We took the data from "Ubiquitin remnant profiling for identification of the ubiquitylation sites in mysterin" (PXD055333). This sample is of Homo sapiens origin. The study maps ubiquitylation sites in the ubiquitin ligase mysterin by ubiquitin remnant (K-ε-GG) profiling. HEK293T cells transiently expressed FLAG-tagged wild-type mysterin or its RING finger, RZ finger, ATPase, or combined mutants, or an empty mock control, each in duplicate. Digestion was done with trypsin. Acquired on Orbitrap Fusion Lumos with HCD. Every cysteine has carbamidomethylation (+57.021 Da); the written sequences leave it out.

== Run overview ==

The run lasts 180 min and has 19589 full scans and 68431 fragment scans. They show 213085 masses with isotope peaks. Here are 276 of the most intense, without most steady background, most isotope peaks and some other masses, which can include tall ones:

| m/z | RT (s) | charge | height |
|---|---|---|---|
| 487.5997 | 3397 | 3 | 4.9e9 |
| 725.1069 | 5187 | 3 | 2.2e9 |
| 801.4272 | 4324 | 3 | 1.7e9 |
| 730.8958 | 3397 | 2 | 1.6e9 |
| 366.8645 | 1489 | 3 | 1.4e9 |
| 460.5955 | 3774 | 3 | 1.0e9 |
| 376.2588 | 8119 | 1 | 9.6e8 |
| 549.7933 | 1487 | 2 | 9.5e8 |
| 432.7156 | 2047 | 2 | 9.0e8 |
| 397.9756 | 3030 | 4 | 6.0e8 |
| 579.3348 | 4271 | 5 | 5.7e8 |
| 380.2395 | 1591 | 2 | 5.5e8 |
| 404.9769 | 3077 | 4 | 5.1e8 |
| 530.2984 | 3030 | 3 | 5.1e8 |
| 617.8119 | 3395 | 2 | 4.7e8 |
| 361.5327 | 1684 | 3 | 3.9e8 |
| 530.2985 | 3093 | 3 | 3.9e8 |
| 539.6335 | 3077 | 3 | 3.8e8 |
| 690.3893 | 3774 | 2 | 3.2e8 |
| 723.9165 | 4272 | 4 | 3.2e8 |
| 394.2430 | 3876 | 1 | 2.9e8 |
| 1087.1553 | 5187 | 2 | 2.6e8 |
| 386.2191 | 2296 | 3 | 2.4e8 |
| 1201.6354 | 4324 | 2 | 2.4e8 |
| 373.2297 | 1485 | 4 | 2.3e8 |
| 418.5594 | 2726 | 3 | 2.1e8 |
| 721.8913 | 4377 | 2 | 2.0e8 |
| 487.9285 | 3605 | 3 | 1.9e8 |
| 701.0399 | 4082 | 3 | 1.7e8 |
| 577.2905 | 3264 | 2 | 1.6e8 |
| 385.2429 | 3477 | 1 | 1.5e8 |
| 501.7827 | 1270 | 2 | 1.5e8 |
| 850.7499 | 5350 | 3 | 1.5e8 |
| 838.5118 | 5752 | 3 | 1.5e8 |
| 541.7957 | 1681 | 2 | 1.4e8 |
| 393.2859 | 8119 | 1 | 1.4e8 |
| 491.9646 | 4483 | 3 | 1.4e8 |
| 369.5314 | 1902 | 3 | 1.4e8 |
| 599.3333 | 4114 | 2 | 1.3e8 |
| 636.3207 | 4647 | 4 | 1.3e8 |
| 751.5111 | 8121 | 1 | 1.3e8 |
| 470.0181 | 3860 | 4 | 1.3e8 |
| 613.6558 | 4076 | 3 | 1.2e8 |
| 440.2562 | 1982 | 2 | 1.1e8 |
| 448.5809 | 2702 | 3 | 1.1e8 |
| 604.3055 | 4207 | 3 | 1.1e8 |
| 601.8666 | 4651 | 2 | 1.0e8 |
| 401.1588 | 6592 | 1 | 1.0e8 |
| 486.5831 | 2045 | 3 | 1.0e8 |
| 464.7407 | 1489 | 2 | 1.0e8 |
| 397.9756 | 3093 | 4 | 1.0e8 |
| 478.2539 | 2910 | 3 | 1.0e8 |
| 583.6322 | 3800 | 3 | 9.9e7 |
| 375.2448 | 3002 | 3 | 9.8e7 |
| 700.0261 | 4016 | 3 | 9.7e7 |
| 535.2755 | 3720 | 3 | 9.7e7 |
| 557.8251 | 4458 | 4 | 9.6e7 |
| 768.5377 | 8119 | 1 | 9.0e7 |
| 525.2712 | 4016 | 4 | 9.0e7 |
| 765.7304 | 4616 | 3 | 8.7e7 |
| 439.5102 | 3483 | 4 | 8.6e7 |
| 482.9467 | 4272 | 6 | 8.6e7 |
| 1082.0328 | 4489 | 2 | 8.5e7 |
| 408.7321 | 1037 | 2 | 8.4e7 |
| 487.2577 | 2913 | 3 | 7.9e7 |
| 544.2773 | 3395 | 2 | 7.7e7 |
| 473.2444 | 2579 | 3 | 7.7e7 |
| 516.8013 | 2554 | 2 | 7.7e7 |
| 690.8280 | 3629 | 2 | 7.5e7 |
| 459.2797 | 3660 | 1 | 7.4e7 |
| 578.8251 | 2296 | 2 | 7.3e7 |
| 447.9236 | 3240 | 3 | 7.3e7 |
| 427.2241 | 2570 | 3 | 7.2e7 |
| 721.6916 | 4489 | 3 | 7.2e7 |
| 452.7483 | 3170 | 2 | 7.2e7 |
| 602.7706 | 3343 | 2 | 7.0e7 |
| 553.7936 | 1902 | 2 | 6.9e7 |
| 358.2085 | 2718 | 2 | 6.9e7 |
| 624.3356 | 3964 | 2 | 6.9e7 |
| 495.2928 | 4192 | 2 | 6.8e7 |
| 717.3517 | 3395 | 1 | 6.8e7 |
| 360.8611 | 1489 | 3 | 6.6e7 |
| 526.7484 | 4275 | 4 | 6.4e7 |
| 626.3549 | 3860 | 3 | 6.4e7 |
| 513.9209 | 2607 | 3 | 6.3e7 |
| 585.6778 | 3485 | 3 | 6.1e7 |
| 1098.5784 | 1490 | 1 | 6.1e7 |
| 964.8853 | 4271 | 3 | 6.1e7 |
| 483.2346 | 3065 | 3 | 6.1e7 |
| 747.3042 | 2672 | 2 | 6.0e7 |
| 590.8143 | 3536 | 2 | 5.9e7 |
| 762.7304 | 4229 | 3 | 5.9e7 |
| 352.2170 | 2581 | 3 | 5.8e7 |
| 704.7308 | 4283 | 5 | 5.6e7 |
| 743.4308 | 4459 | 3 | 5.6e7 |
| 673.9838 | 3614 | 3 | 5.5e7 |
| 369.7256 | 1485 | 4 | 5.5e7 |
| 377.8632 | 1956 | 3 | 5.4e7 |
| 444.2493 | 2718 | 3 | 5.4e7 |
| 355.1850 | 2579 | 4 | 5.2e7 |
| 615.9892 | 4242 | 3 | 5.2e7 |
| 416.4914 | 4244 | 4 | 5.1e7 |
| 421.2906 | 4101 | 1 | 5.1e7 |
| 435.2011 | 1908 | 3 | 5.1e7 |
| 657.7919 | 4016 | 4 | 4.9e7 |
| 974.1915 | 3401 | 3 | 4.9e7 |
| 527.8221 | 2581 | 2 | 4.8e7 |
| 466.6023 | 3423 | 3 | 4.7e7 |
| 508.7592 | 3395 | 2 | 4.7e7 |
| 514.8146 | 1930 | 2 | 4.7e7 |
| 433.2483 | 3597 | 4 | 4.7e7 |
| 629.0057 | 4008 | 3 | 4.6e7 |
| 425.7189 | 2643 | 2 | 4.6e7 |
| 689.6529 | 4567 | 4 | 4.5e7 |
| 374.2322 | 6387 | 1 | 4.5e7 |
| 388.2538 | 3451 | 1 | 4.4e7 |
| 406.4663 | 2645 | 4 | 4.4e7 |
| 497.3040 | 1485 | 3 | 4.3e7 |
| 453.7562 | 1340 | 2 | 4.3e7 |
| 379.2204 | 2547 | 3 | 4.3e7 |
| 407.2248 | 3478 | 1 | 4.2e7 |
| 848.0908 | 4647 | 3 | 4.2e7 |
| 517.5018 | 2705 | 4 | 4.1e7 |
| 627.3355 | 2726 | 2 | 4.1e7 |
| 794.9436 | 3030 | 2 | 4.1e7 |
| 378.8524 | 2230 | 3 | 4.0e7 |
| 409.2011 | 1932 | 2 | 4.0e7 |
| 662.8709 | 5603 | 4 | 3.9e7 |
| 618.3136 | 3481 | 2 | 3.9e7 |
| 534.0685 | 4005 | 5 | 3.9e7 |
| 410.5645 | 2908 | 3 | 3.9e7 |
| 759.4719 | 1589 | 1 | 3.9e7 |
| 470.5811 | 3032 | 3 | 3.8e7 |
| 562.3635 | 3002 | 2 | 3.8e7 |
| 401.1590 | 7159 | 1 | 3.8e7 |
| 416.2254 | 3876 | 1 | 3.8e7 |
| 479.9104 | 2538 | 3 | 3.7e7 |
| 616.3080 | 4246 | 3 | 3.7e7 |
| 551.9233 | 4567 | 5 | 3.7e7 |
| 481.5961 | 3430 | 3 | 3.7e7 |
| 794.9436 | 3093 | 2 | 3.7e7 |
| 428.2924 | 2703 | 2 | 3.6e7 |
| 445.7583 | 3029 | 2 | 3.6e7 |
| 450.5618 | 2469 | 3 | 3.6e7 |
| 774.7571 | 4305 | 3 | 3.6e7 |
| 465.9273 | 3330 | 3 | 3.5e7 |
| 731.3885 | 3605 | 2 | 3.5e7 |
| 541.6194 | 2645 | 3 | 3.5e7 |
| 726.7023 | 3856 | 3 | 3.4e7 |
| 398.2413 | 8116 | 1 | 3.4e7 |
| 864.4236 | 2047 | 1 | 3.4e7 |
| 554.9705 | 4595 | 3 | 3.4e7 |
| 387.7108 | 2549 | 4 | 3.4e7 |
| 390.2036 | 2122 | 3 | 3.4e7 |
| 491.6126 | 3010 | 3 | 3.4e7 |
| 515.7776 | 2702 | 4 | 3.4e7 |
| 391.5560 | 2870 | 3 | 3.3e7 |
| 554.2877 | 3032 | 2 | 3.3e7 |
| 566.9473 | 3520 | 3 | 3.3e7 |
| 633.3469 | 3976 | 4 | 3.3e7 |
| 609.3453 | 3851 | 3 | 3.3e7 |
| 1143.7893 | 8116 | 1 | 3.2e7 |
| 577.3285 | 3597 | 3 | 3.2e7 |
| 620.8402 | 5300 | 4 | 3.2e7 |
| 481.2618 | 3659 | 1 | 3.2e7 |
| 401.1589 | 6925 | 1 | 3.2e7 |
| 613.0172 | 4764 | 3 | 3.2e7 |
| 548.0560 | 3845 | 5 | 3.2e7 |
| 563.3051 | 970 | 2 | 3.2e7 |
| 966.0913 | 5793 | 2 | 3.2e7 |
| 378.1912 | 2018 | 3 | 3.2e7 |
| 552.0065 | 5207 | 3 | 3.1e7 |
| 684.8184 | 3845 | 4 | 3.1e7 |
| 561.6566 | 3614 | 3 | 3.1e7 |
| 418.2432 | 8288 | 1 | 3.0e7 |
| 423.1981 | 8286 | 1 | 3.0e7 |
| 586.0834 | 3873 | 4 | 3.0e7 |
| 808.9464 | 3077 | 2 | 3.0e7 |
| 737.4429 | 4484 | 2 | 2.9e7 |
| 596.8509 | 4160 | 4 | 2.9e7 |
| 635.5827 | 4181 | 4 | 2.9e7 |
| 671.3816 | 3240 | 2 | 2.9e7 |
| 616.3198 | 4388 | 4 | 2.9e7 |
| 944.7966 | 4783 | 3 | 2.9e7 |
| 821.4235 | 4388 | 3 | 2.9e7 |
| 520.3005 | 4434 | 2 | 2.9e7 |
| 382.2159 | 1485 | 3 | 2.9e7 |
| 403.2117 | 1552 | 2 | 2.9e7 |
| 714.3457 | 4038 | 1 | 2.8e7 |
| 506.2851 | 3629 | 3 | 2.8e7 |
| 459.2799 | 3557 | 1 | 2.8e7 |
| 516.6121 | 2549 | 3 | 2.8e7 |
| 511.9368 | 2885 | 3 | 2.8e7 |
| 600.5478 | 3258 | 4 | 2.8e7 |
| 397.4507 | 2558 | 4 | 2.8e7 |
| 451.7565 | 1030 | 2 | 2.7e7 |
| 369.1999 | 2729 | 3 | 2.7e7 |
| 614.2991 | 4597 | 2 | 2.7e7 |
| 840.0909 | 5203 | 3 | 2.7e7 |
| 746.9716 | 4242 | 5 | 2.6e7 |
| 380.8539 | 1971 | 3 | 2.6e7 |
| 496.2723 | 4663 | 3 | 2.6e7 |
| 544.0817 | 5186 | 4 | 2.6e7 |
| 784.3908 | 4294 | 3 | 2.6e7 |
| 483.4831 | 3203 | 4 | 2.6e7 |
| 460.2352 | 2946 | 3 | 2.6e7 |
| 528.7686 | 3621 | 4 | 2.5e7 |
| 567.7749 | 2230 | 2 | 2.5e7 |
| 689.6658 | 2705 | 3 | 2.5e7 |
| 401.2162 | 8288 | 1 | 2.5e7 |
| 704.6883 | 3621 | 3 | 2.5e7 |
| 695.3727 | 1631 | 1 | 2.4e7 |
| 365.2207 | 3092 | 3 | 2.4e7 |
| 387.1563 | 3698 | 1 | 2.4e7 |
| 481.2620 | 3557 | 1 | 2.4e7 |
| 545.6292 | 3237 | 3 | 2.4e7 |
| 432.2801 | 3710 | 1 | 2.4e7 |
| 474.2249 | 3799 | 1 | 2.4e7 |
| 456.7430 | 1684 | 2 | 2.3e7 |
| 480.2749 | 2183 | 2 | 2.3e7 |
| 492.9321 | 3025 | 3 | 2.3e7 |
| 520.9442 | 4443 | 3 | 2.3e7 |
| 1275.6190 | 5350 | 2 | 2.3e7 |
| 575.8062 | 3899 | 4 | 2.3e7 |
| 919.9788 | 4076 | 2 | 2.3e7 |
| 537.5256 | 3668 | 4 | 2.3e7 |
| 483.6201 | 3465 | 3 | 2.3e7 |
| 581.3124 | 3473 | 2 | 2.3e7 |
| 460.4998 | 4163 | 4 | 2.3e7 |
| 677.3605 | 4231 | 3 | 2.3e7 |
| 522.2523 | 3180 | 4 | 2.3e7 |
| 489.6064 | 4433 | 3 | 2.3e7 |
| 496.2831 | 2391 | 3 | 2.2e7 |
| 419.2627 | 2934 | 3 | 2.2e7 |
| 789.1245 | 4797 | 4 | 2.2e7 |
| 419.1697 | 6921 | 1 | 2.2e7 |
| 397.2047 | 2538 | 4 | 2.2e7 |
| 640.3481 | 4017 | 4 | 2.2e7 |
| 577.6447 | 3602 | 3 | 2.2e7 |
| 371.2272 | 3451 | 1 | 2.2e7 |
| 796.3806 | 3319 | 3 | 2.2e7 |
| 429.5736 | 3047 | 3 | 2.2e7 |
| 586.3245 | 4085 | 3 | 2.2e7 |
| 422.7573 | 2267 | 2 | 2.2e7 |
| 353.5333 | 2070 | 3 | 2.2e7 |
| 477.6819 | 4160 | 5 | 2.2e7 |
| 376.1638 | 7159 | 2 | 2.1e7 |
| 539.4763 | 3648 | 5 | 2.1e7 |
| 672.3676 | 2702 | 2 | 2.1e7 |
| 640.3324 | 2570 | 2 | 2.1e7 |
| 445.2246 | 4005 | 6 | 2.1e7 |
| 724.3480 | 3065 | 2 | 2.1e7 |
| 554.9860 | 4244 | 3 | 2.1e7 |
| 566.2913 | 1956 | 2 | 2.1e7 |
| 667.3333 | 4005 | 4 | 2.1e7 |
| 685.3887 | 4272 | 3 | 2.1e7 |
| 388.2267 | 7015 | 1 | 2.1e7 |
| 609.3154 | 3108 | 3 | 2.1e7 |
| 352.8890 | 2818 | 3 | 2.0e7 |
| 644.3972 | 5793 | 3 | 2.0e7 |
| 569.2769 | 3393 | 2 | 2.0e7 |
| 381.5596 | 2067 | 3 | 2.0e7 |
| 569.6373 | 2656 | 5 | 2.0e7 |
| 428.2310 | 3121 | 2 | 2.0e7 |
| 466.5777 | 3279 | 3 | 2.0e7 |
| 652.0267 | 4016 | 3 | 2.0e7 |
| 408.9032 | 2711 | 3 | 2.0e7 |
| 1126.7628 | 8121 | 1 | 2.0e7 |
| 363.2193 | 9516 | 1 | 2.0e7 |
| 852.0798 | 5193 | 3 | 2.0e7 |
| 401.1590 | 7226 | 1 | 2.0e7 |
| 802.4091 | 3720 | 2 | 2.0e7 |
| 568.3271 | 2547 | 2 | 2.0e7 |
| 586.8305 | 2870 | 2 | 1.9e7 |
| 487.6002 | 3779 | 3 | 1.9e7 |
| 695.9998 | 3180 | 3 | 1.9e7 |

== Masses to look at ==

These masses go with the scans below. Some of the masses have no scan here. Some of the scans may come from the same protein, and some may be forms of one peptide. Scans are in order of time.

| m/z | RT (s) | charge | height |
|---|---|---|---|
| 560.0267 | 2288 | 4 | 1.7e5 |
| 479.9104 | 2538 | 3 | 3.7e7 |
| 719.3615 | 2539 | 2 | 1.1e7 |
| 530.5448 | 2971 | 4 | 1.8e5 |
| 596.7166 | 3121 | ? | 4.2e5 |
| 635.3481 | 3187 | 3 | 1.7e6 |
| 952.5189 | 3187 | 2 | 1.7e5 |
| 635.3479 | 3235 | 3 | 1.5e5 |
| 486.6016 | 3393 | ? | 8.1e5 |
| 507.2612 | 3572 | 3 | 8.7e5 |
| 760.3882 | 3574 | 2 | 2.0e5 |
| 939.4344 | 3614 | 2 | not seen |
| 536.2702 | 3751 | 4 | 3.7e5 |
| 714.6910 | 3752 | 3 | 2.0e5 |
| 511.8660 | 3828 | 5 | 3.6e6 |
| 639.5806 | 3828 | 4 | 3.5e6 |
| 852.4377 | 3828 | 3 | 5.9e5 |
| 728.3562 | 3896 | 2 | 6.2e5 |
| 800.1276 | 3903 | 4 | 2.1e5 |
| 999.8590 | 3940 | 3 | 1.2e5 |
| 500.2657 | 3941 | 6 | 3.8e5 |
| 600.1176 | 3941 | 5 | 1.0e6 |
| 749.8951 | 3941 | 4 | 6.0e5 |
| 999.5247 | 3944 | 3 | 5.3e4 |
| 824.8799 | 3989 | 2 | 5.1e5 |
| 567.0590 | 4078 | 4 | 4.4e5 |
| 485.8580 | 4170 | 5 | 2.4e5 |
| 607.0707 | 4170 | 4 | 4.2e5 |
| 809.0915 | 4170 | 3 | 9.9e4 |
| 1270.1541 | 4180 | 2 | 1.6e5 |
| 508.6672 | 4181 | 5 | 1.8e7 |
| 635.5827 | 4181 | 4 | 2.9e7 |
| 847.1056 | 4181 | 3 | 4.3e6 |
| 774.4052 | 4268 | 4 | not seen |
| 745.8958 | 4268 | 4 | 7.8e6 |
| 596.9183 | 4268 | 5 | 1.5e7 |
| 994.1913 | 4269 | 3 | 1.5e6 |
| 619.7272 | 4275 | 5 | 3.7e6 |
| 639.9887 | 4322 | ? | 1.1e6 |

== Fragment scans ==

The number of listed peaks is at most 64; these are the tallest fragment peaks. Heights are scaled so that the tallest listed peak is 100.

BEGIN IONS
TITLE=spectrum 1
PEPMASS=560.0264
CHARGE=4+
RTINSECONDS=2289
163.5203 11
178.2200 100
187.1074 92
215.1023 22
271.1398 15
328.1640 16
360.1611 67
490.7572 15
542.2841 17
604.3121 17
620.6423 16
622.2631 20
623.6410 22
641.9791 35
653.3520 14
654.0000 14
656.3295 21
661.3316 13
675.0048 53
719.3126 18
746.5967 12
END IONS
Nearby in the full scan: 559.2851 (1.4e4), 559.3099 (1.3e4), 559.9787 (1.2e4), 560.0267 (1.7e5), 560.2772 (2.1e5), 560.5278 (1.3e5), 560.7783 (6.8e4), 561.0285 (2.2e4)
Candidate: DVVK[+114.0429]QQGLRQDHPGQM[+15.9949]DR (prob. 0.60); or another sequence or form (prob. 0.40)
From: E3 ubiquitin-protein ligase RNF213 (RNF213, Q63HN8), if the peptide is right
Fragment matches: 622.2631 y_5, 719.3126 y_6, 360.1611 y_6²⁺, 641.9791 y_15³⁺, 675.0048 y_16³⁺, 215.1023 b_2, 328.1640 y_6-CH4SO²⁺, 187.1074 a_2

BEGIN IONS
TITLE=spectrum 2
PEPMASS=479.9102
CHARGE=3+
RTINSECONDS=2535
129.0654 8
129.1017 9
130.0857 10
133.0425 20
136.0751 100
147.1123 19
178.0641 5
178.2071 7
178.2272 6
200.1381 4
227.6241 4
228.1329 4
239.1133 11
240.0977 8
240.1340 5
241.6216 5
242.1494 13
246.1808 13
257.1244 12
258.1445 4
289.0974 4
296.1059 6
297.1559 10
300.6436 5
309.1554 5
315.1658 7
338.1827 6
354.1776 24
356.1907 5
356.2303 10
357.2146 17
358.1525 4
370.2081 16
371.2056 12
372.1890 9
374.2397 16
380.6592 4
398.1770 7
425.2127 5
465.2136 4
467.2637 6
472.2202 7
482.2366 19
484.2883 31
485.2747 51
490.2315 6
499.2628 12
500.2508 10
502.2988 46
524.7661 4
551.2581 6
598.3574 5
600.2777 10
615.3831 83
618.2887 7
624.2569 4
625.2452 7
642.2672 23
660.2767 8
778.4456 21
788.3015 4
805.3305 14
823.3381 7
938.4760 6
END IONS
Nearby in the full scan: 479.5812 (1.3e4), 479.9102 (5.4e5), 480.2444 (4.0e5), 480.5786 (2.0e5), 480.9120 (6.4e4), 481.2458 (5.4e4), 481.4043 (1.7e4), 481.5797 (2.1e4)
Candidate: EK[+114.0429]QCYLQQVK (prob. 0.99)
From: E3 ubiquitin-protein ligase RNF213 (RNF213, Q63HN8)
Fragment matches: 147.1123 y_1, 246.1808 y_2, 374.2397 y_3, 502.2988 y_4, 615.3831 y_5, 778.4456 y_6, 938.4760 y_7, 372.1890 b_2, 500.2508 b_3, 660.2767 b_4, 823.3381 b_5, 129.1017 y_1-H2O, 130.0857 y_1-NH3, 356.2303 y_3-H2O, 357.2146 y_3-NH3, 484.2883 y_4-H2O, 485.2747 y_4-NH3, 598.3574 y_5-NH3, 354.1776 b_2-H2O, 482.2366 b_3-H2O, 241.6216 b_3-H2O²⁺, 642.2672 b_4-H2O, 805.3305 b_5-H2O, 200.1381 internal-QV-CO, 228.1329 internal-QV, 242.1494 internal-LQ, 257.1244 internal-QQ, 289.0974 internal-QC, 356.1907 internal-QQV, 370.2081 internal-LQQ, 371.2056 internal-K[+114.0429]Q, 133.0425 immonium C(cam), 136.0751 immonium Y

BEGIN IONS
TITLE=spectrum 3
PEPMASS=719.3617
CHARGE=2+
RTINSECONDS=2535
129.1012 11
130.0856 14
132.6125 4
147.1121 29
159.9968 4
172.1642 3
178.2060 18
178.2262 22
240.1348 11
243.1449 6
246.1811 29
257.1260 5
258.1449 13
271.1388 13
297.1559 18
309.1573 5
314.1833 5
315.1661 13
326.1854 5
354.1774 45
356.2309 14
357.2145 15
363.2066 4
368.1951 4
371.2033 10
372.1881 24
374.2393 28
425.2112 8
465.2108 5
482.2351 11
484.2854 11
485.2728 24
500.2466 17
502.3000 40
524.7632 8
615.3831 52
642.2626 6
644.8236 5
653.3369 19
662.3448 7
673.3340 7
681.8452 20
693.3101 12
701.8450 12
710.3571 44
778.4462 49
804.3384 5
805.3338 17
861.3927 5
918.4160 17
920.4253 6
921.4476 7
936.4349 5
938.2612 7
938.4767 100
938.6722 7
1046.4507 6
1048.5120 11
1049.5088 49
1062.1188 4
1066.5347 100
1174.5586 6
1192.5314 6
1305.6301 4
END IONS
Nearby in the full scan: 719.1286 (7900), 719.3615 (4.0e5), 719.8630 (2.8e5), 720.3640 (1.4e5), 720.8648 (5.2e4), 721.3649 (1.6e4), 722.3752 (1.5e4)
The same neutral mass as scan 2, at another charge and at about the same time. The peaks in common include that scan's b_3, y_1, y_2, y_3, y_4, y_5, y_6 and y_7.
Candidate: EK[+114.0429]QCYLQQVK (prob. 0.99)
From: E3 ubiquitin-protein ligase RNF213 (RNF213, Q63HN8)
Fragment matches: 147.1121 y_1, 246.1811 y_2, 374.2393 y_3, 502.3000 y_4, 615.3831 y_5, 778.4462 y_6, 938.4767 y_7, 1066.5347 y_8, 372.1881 b_2, 500.2466 b_3, 1192.5314 b_8, 129.1012 y_1-H2O, 130.0856 y_1-NH3, 356.2309 y_3-H2O, 357.2145 y_3-NH3, 484.2854 y_4-H2O, 485.2728 y_4-NH3, 921.4476 y_7-NH3, 1049.5088 y_8-NH3, 354.1774 b_2-H2O, 482.2351 b_3-H2O, 642.2626 b_4-H2O, 805.3338 b_5-H2O, 918.4160 b_6-H2O, 710.3571 parent-H2O²⁺, 257.1260 internal-QQ, 371.2033 internal-K[+114.0429]Q

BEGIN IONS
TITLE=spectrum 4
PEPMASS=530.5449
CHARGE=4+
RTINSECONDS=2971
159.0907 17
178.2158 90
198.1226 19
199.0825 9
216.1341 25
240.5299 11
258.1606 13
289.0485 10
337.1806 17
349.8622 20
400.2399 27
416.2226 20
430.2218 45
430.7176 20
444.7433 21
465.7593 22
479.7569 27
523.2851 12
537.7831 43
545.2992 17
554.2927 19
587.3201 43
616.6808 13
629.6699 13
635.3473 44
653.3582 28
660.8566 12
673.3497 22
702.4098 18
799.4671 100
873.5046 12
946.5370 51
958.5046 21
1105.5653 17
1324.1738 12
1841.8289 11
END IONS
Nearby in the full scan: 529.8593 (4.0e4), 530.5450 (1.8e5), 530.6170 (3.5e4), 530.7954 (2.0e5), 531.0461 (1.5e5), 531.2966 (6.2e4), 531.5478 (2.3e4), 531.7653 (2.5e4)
Candidate: SKPGRPHQWVFPK[+114.0429]DVVK (prob. 0.80); or SKPGRPHQWVFPKDVVK[+114.0429] (prob. 0.10)
The peaks do not settle the modification site.
From: E3 ubiquitin-protein ligase RNF213 (RNF213, Q63HN8)
Fragment matches (best match): 702.4098 y_5, 799.4671 y_6, 400.2399 y_6²⁺, 946.5370 y_7, 635.3473 y_15³⁺, 216.1341 b_2, 444.7433 b_8²⁺, 537.7831 b_9²⁺, 587.3201 b_10²⁺, 660.8566 b_11²⁺, 198.1226 b_2-H2O, 554.2927 internal-PK[+114.0429]DV, 653.3582 internal-PK[+114.0429]DVV, 673.3497 internal-PGRPHQ, 159.0907 immonium W

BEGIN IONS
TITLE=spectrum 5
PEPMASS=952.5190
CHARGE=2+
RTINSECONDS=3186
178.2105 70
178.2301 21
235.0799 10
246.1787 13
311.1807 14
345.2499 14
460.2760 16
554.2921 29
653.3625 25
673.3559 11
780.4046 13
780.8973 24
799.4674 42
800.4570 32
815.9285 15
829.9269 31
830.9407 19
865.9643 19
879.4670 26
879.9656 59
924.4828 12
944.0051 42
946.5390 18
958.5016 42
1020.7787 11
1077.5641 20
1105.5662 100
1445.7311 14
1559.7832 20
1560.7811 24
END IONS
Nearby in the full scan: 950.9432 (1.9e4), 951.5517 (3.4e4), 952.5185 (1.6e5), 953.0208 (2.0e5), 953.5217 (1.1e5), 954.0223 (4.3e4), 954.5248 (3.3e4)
Candidate: PGRPHQWVFPK[+114.0429]DVVK (prob. 0.99)
From: E3 ubiquitin-protein ligase RNF213 (RNF213, Q63HN8)
Fragment matches: 246.1787 y_2, 345.2499 y_3, 460.2760 y_4, 799.4674 y_6, 946.5390 y_7, 311.1807 b_3, 673.3559 b_6, 958.5016 b_8, 1105.5662 b_9, 1559.7832 b_12, 780.4046 b_12²⁺, 829.9269 b_13²⁺, 879.4670 b_14²⁺, 944.0051 parent-NH3²⁺, 554.2921 internal-PK[+114.0429]DV, 653.3625 internal-PK[+114.0429]DVV, 1560.7811 b_12 isotope

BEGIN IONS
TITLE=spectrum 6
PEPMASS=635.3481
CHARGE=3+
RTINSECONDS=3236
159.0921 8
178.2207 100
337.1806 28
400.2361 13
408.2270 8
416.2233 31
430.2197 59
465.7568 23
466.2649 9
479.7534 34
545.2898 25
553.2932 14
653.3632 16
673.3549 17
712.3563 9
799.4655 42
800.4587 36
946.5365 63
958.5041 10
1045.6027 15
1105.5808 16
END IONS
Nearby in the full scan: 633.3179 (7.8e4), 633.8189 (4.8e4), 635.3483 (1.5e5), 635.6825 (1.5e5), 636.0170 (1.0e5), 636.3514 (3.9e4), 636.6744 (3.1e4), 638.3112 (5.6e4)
Same neutral mass as scan 5, at another charge. The peaks in common include that scan's b_6, b_8, b_9, y_6 and y_7.
Candidate: PGRPHQWVFPK[+114.0429]DVVK (prob. 0.80); or PGRPHQWVFPKDVVK[+114.0429] (prob. 0.10)
The peaks do not settle the modification site.
From: E3 ubiquitin-protein ligase RNF213 (RNF213, Q63HN8)
Fragment matches (best match): 799.4655 y_6, 400.2361 y_6²⁺, 946.5365 y_7, 1045.6027 y_8, 545.2898 b_5, 673.3549 b_6, 337.1806 b_6²⁺, 430.2197 b_7²⁺, 958.5041 b_8, 479.7534 b_8²⁺, 1105.5808 b_9, 553.2932 b_9²⁺, 653.3632 internal-PK[+114.0429]DVV, 159.0921 immonium W

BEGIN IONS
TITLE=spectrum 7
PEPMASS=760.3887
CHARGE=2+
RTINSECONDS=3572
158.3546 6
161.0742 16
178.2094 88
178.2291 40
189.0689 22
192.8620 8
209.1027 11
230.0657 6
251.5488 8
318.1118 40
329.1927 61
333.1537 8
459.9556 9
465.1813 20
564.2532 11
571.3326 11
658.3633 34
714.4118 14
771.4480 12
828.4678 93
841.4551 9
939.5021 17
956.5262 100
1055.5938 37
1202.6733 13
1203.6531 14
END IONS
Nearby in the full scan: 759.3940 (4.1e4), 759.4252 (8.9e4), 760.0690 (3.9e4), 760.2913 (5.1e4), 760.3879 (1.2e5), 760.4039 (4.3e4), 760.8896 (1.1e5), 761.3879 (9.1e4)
Candidate: GMEFVQGLSK[+114.0429]PGR (prob. 0.99)
From: E3 ubiquitin-protein ligase RNF213 (RNF213, Q63HN8)
Fragment matches: 329.1927 y_3, 571.3326 y_4, 658.3633 y_5, 771.4480 y_6, 828.4678 y_7, 956.5262 y_8, 1055.5938 y_9, 1202.6733 y_10, 189.0689 b_2, 318.1118 b_3, 465.1813 b_4, 564.2532 b_5, 939.5021 y_8-NH3, 161.0742 a_2

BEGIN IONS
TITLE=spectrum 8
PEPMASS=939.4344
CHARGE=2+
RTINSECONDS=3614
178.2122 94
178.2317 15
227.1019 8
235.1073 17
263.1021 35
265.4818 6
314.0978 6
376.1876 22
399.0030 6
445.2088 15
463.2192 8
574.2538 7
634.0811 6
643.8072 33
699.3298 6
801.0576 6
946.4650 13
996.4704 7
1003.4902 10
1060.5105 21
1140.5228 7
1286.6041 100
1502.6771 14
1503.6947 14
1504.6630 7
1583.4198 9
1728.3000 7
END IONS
Candidate: DFLSEPEGGPEMAK[+114.0429]EK (prob. 0.90)
From: E3 ubiquitin-protein ligase RNF213 (RNF213, Q63HN8)
Fragment matches: 946.4650 y_7, 1003.4902 y_8, 1060.5105 y_9, 1286.6041 y_11, 643.8072 y_11²⁺, 1502.6771 y_13, 263.1021 b_2, 376.1876 b_3, 463.2192 b_4, 445.2088 b_4-H2O, 574.2538 b_5-H2O, 235.1073 a_2, 227.1019 internal-EP

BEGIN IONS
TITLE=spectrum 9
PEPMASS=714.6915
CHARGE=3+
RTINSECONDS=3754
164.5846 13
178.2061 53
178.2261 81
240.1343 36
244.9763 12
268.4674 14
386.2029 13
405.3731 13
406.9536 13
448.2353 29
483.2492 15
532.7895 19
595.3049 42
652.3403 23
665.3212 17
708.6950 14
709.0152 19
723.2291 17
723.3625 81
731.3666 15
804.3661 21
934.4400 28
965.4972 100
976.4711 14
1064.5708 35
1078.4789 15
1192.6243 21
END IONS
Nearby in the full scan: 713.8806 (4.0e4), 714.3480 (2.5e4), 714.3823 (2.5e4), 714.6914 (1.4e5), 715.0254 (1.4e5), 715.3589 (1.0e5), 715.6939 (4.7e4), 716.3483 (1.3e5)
Candidate: EKQCYLQQVK[+114.0429]QFCIR (prob. 0.99)
From: E3 ubiquitin-protein ligase RNF213 (RNF213, Q63HN8)
Fragment matches: 448.2353 y_3, 595.3049 y_4, 723.3625 y_5, 965.4972 y_6, 483.2492 y_6²⁺, 1064.5708 y_7, 532.7895 y_7²⁺, 1192.6243 y_8, 386.2029 b_3, 652.3403 y_9-NH3²⁺, 934.4400 y_13-NH3²⁺, 240.1343 b_2-H2O, 804.3661 b_6-H2O, 708.6950 parent-H2O³⁺, 709.0152 parent-NH3³⁺

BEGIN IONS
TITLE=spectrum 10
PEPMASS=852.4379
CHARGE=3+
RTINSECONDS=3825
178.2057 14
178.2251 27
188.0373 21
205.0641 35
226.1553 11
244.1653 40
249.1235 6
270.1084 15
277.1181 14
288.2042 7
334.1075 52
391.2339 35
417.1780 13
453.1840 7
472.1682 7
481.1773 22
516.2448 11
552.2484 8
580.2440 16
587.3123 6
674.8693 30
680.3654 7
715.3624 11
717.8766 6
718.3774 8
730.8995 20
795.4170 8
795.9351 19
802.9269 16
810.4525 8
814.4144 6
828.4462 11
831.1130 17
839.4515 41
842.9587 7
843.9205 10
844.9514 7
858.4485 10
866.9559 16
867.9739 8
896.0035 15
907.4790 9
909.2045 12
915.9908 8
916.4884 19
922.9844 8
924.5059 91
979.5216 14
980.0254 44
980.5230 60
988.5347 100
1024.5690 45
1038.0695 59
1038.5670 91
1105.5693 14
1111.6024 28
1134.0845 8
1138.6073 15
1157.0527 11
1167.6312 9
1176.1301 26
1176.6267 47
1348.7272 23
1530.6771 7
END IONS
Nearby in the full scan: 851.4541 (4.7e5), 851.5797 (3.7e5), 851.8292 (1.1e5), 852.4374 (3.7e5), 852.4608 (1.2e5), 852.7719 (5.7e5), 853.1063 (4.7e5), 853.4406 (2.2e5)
Candidate: GM[+15.9949]EFVQGLSK[+114.0429]PGRPHQWVFPK (prob. 0.99)
From: E3 ubiquitin-protein ligase RNF213 (RNF213, Q63HN8)
Fragment matches: 244.1653 y_2, 391.2339 y_3, 1348.7272 y_11, 674.8693 y_11²⁺, 795.9351 y_12²⁺, 839.4515 y_13²⁺, 896.0035 y_14²⁺, 924.5059 y_15²⁺, 988.5347 y_16²⁺, 1038.0695 y_17²⁺, 1111.6024 y_18²⁺, 1176.1301 y_19²⁺, 205.0641 b_2, 334.1075 b_3, 481.1773 b_4, 580.2440 b_5, 226.1553 y_2-H2O, 915.9908 y_15-NH3²⁺, 979.5216 y_16-H2O²⁺, 980.0254 y_16-NH3²⁺, 270.1084 b_3-CH4SO, 417.1780 b_4-CH4SO, 516.2448 b_5-CH4SO, 814.4144 b_8-CH4SO, 453.1840 a_4, 552.2484 a_5, 249.1235 internal-EF-CO, 277.1181 internal-EF, 980.5230 y_16-NH3²⁺ isotope, 1038.5670 y_17²⁺ isotope, 1176.6267 y_19²⁺ isotope

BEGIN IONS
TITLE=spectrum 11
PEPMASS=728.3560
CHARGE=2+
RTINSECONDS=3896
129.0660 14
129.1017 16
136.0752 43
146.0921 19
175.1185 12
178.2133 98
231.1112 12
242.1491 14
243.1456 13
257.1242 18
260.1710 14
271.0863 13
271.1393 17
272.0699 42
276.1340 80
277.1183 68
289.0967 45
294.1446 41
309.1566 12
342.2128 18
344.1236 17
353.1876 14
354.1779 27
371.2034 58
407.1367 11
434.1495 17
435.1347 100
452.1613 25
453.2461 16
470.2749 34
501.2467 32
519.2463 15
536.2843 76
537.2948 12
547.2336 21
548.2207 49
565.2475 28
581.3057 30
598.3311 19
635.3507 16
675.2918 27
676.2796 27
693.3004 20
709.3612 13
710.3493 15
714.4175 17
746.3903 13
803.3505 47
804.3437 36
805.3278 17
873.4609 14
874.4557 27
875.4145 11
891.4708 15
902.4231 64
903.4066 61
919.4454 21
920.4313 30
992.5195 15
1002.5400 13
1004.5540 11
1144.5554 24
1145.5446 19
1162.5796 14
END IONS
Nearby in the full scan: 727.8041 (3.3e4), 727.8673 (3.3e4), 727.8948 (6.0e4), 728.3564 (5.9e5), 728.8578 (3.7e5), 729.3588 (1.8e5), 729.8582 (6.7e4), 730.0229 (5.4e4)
Candidate: QCYLQQVK[+114.0429]QF (prob. 0.99)
From: E3 ubiquitin-protein ligase RNF213 (RNF213, Q63HN8)
Fragment matches: 294.1446 y_2, 536.2843 y_3, 635.3507 y_4, 891.4708 y_6, 1004.5540 y_7, 289.0967 b_2, 452.1613 b_3, 565.2475 b_4, 693.3004 b_5, 920.4313 b_7, 1162.5796 b_8, 276.1340 y_2-H2O, 277.1183 y_2-NH3, 746.3903 y_5-NH3, 271.0863 b_2-H2O, 272.0699 b_2-NH3, 434.1495 b_3-H2O, 435.1347 b_3-NH3, 547.2336 b_4-H2O, 548.2207 b_4-NH3, 675.2918 b_5-H2O, 676.2796 b_5-NH3, 803.3505 b_6-H2O, 804.3437 b_6-NH3, 902.4231 b_7-H2O, 903.4066 b_7-NH3, 1144.5554 b_8-H2O, 1145.5446 b_8-NH3, 242.1491 internal-LQ, 257.1242 internal-QQ, 342.2128 internal-VK[+114.0429], 371.2034 internal-K[+114.0429]Q, 470.2749 internal-QVK[+114.0429], 598.3311 internal-QQVK[+114.0429], 136.0752 immonium Y

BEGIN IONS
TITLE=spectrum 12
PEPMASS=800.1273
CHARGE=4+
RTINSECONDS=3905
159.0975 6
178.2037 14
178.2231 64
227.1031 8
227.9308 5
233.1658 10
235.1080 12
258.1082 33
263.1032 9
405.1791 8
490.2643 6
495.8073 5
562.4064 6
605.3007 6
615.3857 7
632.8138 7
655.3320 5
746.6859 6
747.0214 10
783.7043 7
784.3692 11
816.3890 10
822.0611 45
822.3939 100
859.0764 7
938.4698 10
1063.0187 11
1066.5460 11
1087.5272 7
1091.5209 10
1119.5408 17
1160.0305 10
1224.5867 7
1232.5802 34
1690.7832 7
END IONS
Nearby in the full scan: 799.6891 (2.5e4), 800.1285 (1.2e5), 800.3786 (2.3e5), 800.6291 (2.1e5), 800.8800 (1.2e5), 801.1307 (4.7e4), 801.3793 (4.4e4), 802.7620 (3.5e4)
Candidate: none found

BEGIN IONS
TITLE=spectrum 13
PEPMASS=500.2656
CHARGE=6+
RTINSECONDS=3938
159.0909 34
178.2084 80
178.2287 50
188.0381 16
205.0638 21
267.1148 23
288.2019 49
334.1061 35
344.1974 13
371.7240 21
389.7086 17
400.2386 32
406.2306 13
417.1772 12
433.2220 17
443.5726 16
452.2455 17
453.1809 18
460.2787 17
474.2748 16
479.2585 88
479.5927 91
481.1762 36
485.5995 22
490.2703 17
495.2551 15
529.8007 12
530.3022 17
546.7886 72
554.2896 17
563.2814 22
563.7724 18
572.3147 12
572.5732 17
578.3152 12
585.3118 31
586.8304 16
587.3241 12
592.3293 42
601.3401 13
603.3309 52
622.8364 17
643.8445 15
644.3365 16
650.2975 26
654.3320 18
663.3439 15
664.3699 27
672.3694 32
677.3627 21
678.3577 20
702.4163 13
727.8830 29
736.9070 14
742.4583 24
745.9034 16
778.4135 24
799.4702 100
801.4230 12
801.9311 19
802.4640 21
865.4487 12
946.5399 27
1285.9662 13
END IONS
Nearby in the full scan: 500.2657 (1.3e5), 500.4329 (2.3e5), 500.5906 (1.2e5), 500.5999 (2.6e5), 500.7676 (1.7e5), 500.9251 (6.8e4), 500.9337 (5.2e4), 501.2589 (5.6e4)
Against scan 10, the neutral mass is about 441.26 Da heavier. Shared peaks include scan 10's b_2, b_3 and b_4.
Candidate: GM[+15.9949]EFVQGLSKPGRPHQWVFPK[+114.0429]DVVK (prob. 0.85); or another sequence or form (prob. 0.15)
From: E3 ubiquitin-protein ligase RNF213 (RNF213, Q63HN8)
Fragment matches: 460.2787 y_4, 702.4163 y_5, 799.4702 y_6, 400.2386 y_6²⁺, 946.5399 y_7, 205.0638 b_2, 334.1061 b_3, 481.1762 b_4, 417.1772 b_4-CH4SO, 453.1809 a_4, 159.0909 immonium W

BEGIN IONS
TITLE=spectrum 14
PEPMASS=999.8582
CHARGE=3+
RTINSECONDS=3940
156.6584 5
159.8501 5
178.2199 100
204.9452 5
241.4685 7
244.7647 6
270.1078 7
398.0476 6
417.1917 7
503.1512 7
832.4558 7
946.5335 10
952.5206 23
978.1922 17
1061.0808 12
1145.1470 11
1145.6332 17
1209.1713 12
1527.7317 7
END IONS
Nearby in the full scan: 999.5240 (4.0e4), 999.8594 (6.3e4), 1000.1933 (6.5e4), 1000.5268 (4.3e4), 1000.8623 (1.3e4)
Candidate: GM[+15.9949]EFVQGLSKPGRPHQWVFPK[+114.0429]DVVK via the M+1 peak (prob. 0.50); or GM[+15.9949]EFVQGLSKPGRPHQWVFPKDVVK[+114.0429] via the M+1 peak (prob. 0.10); or another sequence or form (prob. 0.40)
The peaks do not settle the modification site.
From: E3 ubiquitin-protein ligase RNF213 (RNF213, Q63HN8), if the peptide is right
Fragment matches (best match): 946.5335 y_7, 952.5206 y_15²⁺, 1145.1470 y_19²⁺, 1209.1713 y_20²⁺, 270.1078 b_3-CH4SO, 978.1922 parent-CH4SO³⁺

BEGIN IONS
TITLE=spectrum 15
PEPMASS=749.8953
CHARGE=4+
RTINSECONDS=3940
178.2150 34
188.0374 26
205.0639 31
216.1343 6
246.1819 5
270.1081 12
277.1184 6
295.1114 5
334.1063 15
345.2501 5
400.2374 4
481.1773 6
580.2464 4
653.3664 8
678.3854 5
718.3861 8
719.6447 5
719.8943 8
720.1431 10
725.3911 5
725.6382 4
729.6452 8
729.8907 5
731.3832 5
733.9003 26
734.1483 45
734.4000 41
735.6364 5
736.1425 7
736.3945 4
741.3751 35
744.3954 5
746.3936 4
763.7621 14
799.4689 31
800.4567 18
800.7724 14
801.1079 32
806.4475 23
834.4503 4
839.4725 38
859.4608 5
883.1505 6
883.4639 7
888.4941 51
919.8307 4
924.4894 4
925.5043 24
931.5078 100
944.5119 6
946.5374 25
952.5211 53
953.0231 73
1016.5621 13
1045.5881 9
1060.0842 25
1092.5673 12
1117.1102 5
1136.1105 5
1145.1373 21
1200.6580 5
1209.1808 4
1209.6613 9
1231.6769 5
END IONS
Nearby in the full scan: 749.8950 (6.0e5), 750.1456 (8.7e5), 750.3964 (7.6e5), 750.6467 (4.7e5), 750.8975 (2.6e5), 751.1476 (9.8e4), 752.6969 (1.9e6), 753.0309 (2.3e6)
The same neutral mass as scan 13, at another charge and at about the same time. Shared peaks include scan 13's b_2, b_3, b_4, y_6, y_6²⁺ and y_7.
Candidate: GM[+15.9949]EFVQGLSKPGRPHQWVFPK[+114.0429]DVVK (prob. 0.95)
From: E3 ubiquitin-protein ligase RNF213 (RNF213, Q63HN8)
Fragment matches: 246.1819 y_2, 345.2501 y_3, 799.4689 y_6, 400.2374 y_6²⁺, 946.5374 y_7, 1231.6769 y_9, 952.5211 y_15²⁺, 1016.5621 y_16²⁺, 1060.0842 y_17²⁺, 1145.1373 y_19²⁺, 763.7621 y_19³⁺, 1209.1808 y_20²⁺, 806.4475 y_20³⁺, 839.4725 y_21³⁺, 888.4941 y_22³⁺, 931.5078 y_23³⁺, 735.6364 y_24⁴⁺, 205.0639 b_2, 334.1063 b_3, 481.1773 b_4, 580.2464 b_5, 1200.6580 y_20-NH3²⁺, 270.1081 b_3-CH4SO, 733.9003 parent-CH4SO⁴⁺, 216.1343 internal-SK, 277.1184 internal-EF, 653.3664 internal-PK[+114.0429]DVV, 734.1483 parent-CH4SO⁴⁺ isotope, 734.4000 parent-CH4SO⁴⁺ 2nd isotope, 953.0231 y_15²⁺ isotope

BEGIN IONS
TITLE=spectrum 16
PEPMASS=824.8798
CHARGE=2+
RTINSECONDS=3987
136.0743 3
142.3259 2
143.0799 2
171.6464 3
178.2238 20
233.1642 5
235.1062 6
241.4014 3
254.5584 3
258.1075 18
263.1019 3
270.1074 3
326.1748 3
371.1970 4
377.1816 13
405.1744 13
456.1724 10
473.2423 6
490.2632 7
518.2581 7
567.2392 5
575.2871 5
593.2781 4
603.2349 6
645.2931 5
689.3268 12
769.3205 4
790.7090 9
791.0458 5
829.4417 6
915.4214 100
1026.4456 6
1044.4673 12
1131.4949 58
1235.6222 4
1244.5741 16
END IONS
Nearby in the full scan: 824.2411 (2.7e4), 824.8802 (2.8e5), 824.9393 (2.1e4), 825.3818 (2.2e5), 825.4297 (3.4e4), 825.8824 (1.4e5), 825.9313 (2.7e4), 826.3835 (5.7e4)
Candidate: AADFLSEPEGGPEMAK (prob. 0.99)
From: E3 ubiquitin-protein ligase RNF213 (RNF213, Q63HN8)
Fragment matches: 575.2871 y_5, 689.3268 y_7, 915.4214 y_9, 1044.4673 y_10, 1131.4949 y_11, 1244.5741 y_12, 143.0799 b_2, 258.1075 b_3, 405.1744 b_4, 518.2581 b_5, 1026.4456 y_10-H2O, 377.1816 a_4, 490.2632 a_5, 235.1062 internal-DF-CO, 263.1019 internal-DF, 567.2392 internal-PEGGPE

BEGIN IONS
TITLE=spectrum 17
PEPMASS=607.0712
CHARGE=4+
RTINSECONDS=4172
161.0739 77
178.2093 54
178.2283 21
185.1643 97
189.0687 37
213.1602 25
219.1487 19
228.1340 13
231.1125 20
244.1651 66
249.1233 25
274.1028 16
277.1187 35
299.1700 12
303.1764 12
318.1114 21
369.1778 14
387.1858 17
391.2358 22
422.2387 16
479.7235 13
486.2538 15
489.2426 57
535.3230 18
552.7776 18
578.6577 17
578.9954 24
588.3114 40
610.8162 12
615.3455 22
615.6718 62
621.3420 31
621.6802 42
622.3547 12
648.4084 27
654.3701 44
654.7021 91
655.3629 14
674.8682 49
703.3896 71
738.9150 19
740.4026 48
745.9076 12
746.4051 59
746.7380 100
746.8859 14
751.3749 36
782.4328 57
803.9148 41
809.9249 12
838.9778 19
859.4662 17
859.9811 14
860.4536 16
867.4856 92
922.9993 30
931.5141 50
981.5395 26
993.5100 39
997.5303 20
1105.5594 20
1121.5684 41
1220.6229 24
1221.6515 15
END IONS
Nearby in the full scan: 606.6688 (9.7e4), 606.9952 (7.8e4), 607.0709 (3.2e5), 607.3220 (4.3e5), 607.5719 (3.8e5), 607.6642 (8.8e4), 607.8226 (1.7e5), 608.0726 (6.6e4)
Against scan 10, the neutral mass is about 130.04 Da lighter. Shared peaks include that scan's y_2, y_3 and y_11²⁺.
Candidate: GMEFVQGLSKPGRPHQWVFPK (prob. 0.99)
From: E3 ubiquitin-protein ligase RNF213 (RNF213, Q63HN8)
Fragment matches: 244.1651 y_2, 391.2358 y_3, 674.8682 y_11²⁺, 738.9150 y_12²⁺, 782.4328 y_13²⁺, 838.9778 y_14²⁺, 867.4856 y_15²⁺, 578.6577 y_15³⁺, 931.5141 y_16²⁺, 621.3420 y_16³⁺, 654.3701 y_17³⁺, 703.3896 y_18³⁺, 746.4051 y_19³⁺, 189.0687 b_2, 318.1114 b_3, 922.9993 y_16-NH3²⁺, 161.0739 a_2, 299.1700 internal-QGL, 578.9954 y_15³⁺ isotope, 621.6802 y_16³⁺ isotope, 654.7021 y_17³⁺ isotope, 746.7380 y_19³⁺ isotope

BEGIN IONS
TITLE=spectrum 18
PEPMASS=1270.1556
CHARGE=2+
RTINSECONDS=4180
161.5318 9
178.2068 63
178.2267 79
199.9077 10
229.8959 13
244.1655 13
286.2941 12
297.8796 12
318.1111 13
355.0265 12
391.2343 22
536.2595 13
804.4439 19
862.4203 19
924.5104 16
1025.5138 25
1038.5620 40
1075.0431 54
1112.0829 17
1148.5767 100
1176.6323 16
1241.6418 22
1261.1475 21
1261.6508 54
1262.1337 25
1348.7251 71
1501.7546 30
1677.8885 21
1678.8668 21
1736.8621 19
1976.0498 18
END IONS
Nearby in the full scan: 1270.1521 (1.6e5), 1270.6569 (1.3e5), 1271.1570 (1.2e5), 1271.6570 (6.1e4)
Relative to scan 10, this peptide measures about 16.00 Da lighter. The peaks in common include that scan's y_2, y_3, y_11 and y_15²⁺. Shifted by that mass: that scan's b_3 to 318.1111.
Candidate: GMEFVQGLSK[+114.0429]PGRPHQWVFPK (prob. 0.99)
From: E3 ubiquitin-protein ligase RNF213 (RNF213, Q63HN8)
Fragment matches: 244.1655 y_2, 391.2343 y_3, 804.4439 y_6, 1038.5620 y_8, 1348.7251 y_11, 1677.8885 y_13, 924.5104 y_15²⁺, 1976.0498 y_16, 1241.6418 y_20²⁺, 318.1111 b_3, 862.4203 b_8, 1501.7546 b_13, 1025.5138 b_17²⁺, 1075.0431 b_18²⁺, 1148.5767 b_19²⁺, 1261.1475 parent-H2O²⁺, 1261.6508 parent-NH3²⁺

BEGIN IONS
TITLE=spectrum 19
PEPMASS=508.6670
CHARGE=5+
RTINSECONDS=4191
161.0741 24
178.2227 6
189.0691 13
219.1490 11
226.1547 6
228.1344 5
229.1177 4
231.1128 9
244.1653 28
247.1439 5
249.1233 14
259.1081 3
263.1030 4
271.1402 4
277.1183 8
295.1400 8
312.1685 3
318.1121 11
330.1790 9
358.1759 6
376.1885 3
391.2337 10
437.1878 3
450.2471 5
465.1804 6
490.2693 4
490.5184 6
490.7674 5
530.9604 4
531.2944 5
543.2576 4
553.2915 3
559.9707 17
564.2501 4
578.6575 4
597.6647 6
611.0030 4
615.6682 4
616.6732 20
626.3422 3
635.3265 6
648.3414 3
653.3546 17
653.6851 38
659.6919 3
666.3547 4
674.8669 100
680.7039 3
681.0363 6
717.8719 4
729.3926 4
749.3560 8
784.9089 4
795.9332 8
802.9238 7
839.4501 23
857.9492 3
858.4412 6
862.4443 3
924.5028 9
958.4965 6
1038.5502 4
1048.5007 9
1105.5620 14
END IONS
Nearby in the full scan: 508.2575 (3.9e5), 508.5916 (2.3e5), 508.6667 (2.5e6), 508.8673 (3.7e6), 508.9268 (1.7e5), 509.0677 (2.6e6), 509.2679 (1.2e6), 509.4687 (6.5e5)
Same neutral mass as scan 18, in a different charge state and at about the same time. Shared peaks include that scan's b_3, y_2, y_3, y_8 and y_15²⁺.
Candidate: GMEFVQGLSK[+114.0429]PGRPHQWVFPK (prob. 0.99)
From: E3 ubiquitin-protein ligase RNF213 (RNF213, Q63HN8)
Fragment matches: 244.1653 y_2, 391.2337 y_3, 1038.5502 y_8, 626.3422 y_10²⁺, 674.8669 y_11²⁺, 450.2471 y_11³⁺, 795.9332 y_12²⁺, 530.9604 y_12³⁺, 839.4501 y_13²⁺, 559.9707 y_13³⁺, 597.6647 y_14³⁺, 924.5028 y_15²⁺, 616.6732 y_15³⁺, 189.0691 b_2, 318.1121 b_3, 465.1804 b_4, 564.2501 b_5, 226.1547 y_2-H2O, 330.1790 y_5-NH3²⁺, 666.3547 y_11-NH3²⁺, 161.0741 a_2, 437.1878 a_4, 219.1490 internal-FV-CO, 228.1344 internal-VQ, 247.1439 internal-FV, 249.1233 internal-EF-CO, 259.1081 internal-EF-H2O, 277.1183 internal-EF, 358.1759 internal-EFV-H2O, 376.1885 internal-EFV, 531.2944 y_12³⁺ isotope

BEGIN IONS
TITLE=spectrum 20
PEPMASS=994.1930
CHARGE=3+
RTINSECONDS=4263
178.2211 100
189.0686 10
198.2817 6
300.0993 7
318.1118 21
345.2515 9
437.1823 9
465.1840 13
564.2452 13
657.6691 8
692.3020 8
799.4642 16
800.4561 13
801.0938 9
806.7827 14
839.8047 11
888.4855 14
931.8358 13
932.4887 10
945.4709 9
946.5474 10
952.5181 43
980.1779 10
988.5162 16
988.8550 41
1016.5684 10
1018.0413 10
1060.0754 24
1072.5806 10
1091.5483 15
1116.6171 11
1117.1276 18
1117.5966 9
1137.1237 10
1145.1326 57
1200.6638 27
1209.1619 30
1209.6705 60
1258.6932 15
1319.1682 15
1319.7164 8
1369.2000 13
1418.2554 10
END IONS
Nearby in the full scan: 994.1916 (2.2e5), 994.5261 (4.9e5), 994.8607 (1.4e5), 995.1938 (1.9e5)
Relative to scan 13, the neutral mass is about 15.99 Da lighter. Shared peaks include scan 13's y_6 and y_7. Shifted by that mass: that scan's b_2 to 189.0686, b_3 to 318.1118, b_4 to 465.1840.
Candidate: GMEFVQGLSKPGRPHQWVFPK[+114.0429]DVVK (prob. 0.95)
From: E3 ubiquitin-protein ligase RNF213 (RNF213, Q63HN8)
Fragment matches: 345.2515 y_3, 799.4642 y_6, 946.5474 y_7, 952.5181 y_15²⁺, 1016.5684 y_16²⁺, 1060.0754 y_17²⁺, 1116.6171 y_18²⁺, 1145.1326 y_19²⁺, 1209.1619 y_20²⁺, 1258.6932 y_21²⁺, 888.4855 y_22³⁺, 189.0686 b_2, 318.1118 b_3, 465.1840 b_4, 564.2452 b_5, 692.3020 b_6, 1091.5483 b_19²⁺, 1200.6638 y_20-NH3²⁺, 300.0993 b_3-H2O, 437.1823 a_4, 988.5162 parent-NH3³⁺, 988.8550 parent-NH3³⁺ isotope, 1117.1276 y_18²⁺ isotope, 1209.6705 y_20²⁺ isotope

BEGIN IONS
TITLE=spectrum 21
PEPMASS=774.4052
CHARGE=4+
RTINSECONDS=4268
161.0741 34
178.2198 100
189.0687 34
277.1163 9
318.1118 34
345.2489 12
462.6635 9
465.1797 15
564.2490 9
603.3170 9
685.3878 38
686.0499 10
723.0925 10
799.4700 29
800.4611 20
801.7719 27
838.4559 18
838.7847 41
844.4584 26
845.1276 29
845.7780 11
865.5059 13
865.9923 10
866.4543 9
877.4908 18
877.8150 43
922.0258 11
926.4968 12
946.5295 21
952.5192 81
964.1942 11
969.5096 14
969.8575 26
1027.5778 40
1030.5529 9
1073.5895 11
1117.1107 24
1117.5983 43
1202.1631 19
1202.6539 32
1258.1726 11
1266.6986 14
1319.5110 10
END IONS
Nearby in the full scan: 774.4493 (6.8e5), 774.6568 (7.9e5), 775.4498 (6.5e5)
Candidate: GMEFVQGLSK[+114.0429]PGRPHQWVFPK[+114.0429]DVVK (prob. 0.35); or another sequence or form (prob. 0.65)
From: E3 ubiquitin-protein ligase RNF213 (RNF213, Q63HN8), if the peptide is right
Fragment matches: 345.2489 y_3, 799.4700 y_6, 946.5295 y_7, 952.5192 y_15²⁺, 1073.5895 y_16²⁺, 1117.1107 y_17²⁺, 1202.1631 y_19²⁺, 801.7719 y_19³⁺, 844.4584 y_20³⁺, 877.4908 y_21³⁺, 926.4968 y_22³⁺, 969.5096 y_23³⁺, 189.0687 b_2, 318.1118 b_3, 465.1797 b_4, 564.2490 b_5, 685.3878 y_5-NH3, 1027.5778 y_8-H2O, 161.0741 a_2, 277.1163 internal-EF

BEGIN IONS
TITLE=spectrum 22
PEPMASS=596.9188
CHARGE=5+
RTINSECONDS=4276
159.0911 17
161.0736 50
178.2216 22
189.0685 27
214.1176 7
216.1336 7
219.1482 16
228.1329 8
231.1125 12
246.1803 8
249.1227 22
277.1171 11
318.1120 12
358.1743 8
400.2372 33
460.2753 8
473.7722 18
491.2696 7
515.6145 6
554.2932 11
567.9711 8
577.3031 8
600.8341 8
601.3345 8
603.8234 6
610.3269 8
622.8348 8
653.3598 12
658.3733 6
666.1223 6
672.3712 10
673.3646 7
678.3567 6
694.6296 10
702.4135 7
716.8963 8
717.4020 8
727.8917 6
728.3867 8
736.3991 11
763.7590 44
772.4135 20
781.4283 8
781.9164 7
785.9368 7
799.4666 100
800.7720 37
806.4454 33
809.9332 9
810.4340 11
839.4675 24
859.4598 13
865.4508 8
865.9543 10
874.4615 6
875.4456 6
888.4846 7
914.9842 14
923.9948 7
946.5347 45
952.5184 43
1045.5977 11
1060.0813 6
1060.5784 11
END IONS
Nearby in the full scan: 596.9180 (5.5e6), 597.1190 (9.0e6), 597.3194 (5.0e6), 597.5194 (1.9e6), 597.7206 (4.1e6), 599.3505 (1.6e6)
Same neutral mass as scan 20, at another charge and at about the same time. Recurring here: scan 20's b_2, b_3, y_6, y_7, y_15²⁺, y_17²⁺ and y_22³⁺.
Candidate: GMEFVQGLSKPGRPHQWVFPK[+114.0429]DVVK (prob. 0.95)
From: E3 ubiquitin-protein ligase RNF213 (RNF213, Q63HN8)
Fragment matches: 246.1803 y_2, 460.2753 y_4, 702.4135 y_5, 799.4666 y_6, 400.2372 y_6²⁺, 946.5347 y_7, 473.7722 y_7²⁺, 1045.5977 y_8, 952.5184 y_15²⁺, 1060.0813 y_17²⁺, 763.7590 y_19³⁺, 806.4454 y_20³⁺, 839.4675 y_21³⁺, 888.4846 y_22³⁺, 189.0685 b_2, 318.1120 b_3, 875.4456 b_16²⁺, 161.0736 a_2, 216.1336 internal-SK, 228.1329 internal-VQ, 249.1227 internal-EF-CO, 277.1171 internal-EF, 358.1743 internal-K[+114.0429]D, 554.2932 internal-PK[+114.0429]DV, 653.3598 internal-PK[+114.0429]DVV, 159.0911 immonium W, 1060.5784 y_17²⁺ isotope

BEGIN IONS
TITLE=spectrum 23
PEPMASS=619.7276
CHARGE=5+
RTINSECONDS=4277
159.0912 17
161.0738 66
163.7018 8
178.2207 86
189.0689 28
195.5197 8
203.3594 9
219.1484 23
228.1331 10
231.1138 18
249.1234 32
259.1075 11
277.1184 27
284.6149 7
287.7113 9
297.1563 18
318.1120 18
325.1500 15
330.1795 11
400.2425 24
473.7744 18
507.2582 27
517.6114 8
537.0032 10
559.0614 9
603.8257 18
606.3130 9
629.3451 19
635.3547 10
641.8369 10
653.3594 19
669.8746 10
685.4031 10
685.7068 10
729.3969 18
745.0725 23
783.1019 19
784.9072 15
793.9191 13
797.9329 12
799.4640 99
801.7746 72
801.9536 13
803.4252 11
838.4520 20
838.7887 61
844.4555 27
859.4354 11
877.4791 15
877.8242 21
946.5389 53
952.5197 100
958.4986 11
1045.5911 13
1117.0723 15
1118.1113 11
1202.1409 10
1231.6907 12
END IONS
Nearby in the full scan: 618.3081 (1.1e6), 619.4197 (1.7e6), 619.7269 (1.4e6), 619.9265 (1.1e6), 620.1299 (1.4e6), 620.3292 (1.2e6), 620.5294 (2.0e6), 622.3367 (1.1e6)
Candidate: GMEFVQGLSK[+114.0429]PGRPHQWVFPK[+114.0429]DVVK (prob. 0.20); or GMEFVQGLSK[+114.0429]PGRPHQWVFPKDVVK[+114.0429] (prob. 0.15); or another sequence or form (prob. 0.65)
The peaks do not settle the modification site.
From: E3 ubiquitin-protein ligase RNF213 (RNF213, Q63HN8), if the peptide is right
Fragment matches (best match): 799.4640 y_6, 400.2425 y_6²⁺, 946.5389 y_7, 473.7744 y_7²⁺, 1045.5911 y_8, 1231.6907 y_9, 952.5197 y_15²⁺, 635.3547 y_15³⁺, 745.0725 y_17³⁺, 1202.1409 y_19²⁺, 801.7746 y_19³⁺, 844.4555 y_20³⁺, 877.4791 y_21³⁺, 189.0689 b_2, 318.1120 b_3, 859.4354 b_15-H2O²⁺, 161.0738 a_2, 228.1331 internal-VQ, 249.1234 internal-EF-CO, 259.1075 internal-EF-H2O, 277.1184 internal-EF, 330.1795 internal-SK[+114.0429], 653.3594 internal-PK[+114.0429]DVV, 159.0912 immonium W

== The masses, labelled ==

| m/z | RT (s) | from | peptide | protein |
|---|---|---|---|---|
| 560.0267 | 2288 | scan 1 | DVVK[+114.0429]QQGLRQDHPGQM[+15.9949]DR (uncertain) | RNF213, if the peptide is right |
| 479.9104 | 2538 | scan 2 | EK[+114.0429]QCYLQQVK | RNF213 |
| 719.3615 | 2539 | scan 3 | EK[+114.0429]QCYLQQVK | RNF213 |
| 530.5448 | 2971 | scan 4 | SKPGRPHQWVFPK[+114.0429]DVVK (site uncertain) | RNF213 |
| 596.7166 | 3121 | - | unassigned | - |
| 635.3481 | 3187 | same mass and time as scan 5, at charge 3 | PGRPHQWVFPK[+114.0429]DVVK | RNF213 |
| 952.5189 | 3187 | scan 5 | PGRPHQWVFPK[+114.0429]DVVK | RNF213 |
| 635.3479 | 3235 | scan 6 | PGRPHQWVFPK[+114.0429]DVVK (site uncertain) | RNF213 |
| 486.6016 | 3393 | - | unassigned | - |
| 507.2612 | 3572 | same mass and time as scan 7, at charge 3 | GMEFVQGLSK[+114.0429]PGR | RNF213 |
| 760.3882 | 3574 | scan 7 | GMEFVQGLSK[+114.0429]PGR | RNF213 |
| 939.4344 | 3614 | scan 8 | DFLSEPEGGPEMAK[+114.0429]EK | RNF213 |
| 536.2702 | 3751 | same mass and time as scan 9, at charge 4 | EKQCYLQQVK[+114.0429]QFCIR | RNF213 |
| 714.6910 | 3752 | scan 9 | EKQCYLQQVK[+114.0429]QFCIR | RNF213 |
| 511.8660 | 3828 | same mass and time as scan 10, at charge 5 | GM[+15.9949]EFVQGLSK[+114.0429]PGRPHQWVFPK | RNF213 |
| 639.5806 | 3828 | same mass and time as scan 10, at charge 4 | GM[+15.9949]EFVQGLSK[+114.0429]PGRPHQWVFPK | RNF213 |
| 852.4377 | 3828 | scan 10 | GM[+15.9949]EFVQGLSK[+114.0429]PGRPHQWVFPK | RNF213 |
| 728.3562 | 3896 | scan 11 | QCYLQQVK[+114.0429]QF | RNF213 |
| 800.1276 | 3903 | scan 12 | unassigned | - |
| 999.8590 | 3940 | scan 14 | GM[+15.9949]EFVQGLSKPGRPHQWVFPK[+114.0429]DVVK via the M+1 peak (only a guess) | RNF213, if the peptide is right |
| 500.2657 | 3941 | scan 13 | GM[+15.9949]EFVQGLSKPGRPHQWVFPK[+114.0429]DVVK | RNF213 |
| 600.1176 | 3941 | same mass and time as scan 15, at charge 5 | GM[+15.9949]EFVQGLSKPGRPHQWVFPK[+114.0429]DVVK | RNF213 |
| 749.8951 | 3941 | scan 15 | GM[+15.9949]EFVQGLSKPGRPHQWVFPK[+114.0429]DVVK | RNF213 |
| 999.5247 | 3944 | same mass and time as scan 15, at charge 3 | GM[+15.9949]EFVQGLSKPGRPHQWVFPK[+114.0429]DVVK | RNF213 |
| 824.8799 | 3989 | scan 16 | AADFLSEPEGGPEMAK | RNF213 |
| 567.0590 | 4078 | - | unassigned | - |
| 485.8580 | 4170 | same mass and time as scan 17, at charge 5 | GMEFVQGLSKPGRPHQWVFPK | RNF213 |
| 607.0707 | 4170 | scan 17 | GMEFVQGLSKPGRPHQWVFPK | RNF213 |
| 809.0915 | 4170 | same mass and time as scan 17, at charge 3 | GMEFVQGLSKPGRPHQWVFPK | RNF213 |
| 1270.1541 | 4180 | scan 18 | GMEFVQGLSK[+114.0429]PGRPHQWVFPK | RNF213 |
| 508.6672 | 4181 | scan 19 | GMEFVQGLSK[+114.0429]PGRPHQWVFPK | RNF213 |
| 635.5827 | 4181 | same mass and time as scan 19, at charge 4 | GMEFVQGLSK[+114.0429]PGRPHQWVFPK | RNF213 |
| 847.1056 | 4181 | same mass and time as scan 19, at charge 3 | GMEFVQGLSK[+114.0429]PGRPHQWVFPK | RNF213 |
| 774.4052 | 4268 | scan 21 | GMEFVQGLSK[+114.0429]PGRPHQWVFPK[+114.0429]DVVK (only a guess) | RNF213, if the peptide is right |
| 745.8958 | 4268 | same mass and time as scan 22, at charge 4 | GMEFVQGLSKPGRPHQWVFPK[+114.0429]DVVK | RNF213 |
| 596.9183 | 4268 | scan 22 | GMEFVQGLSKPGRPHQWVFPK[+114.0429]DVVK | RNF213 |
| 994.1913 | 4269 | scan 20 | GMEFVQGLSKPGRPHQWVFPK[+114.0429]DVVK | RNF213 |
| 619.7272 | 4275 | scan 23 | GMEFVQGLSK[+114.0429]PGRPHQWVFPK[+114.0429]DVVK (only a guess) | RNF213, if the peptide is right |
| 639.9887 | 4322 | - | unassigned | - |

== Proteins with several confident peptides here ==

- Scans 2, 3, 4, 5, 6, 7, 8, 9, 10, 11, 13, 15, 16, 17, 18, 19, 20 and 22: 10 peptides of E3 ubiquitin-protein ligase RNF213 (RNF213, Q63HN8). These scans cover residues 4239-4269 and 4288-4312 of its 5207 residues. Scans 1, 14, 21 and 23 may belong here too.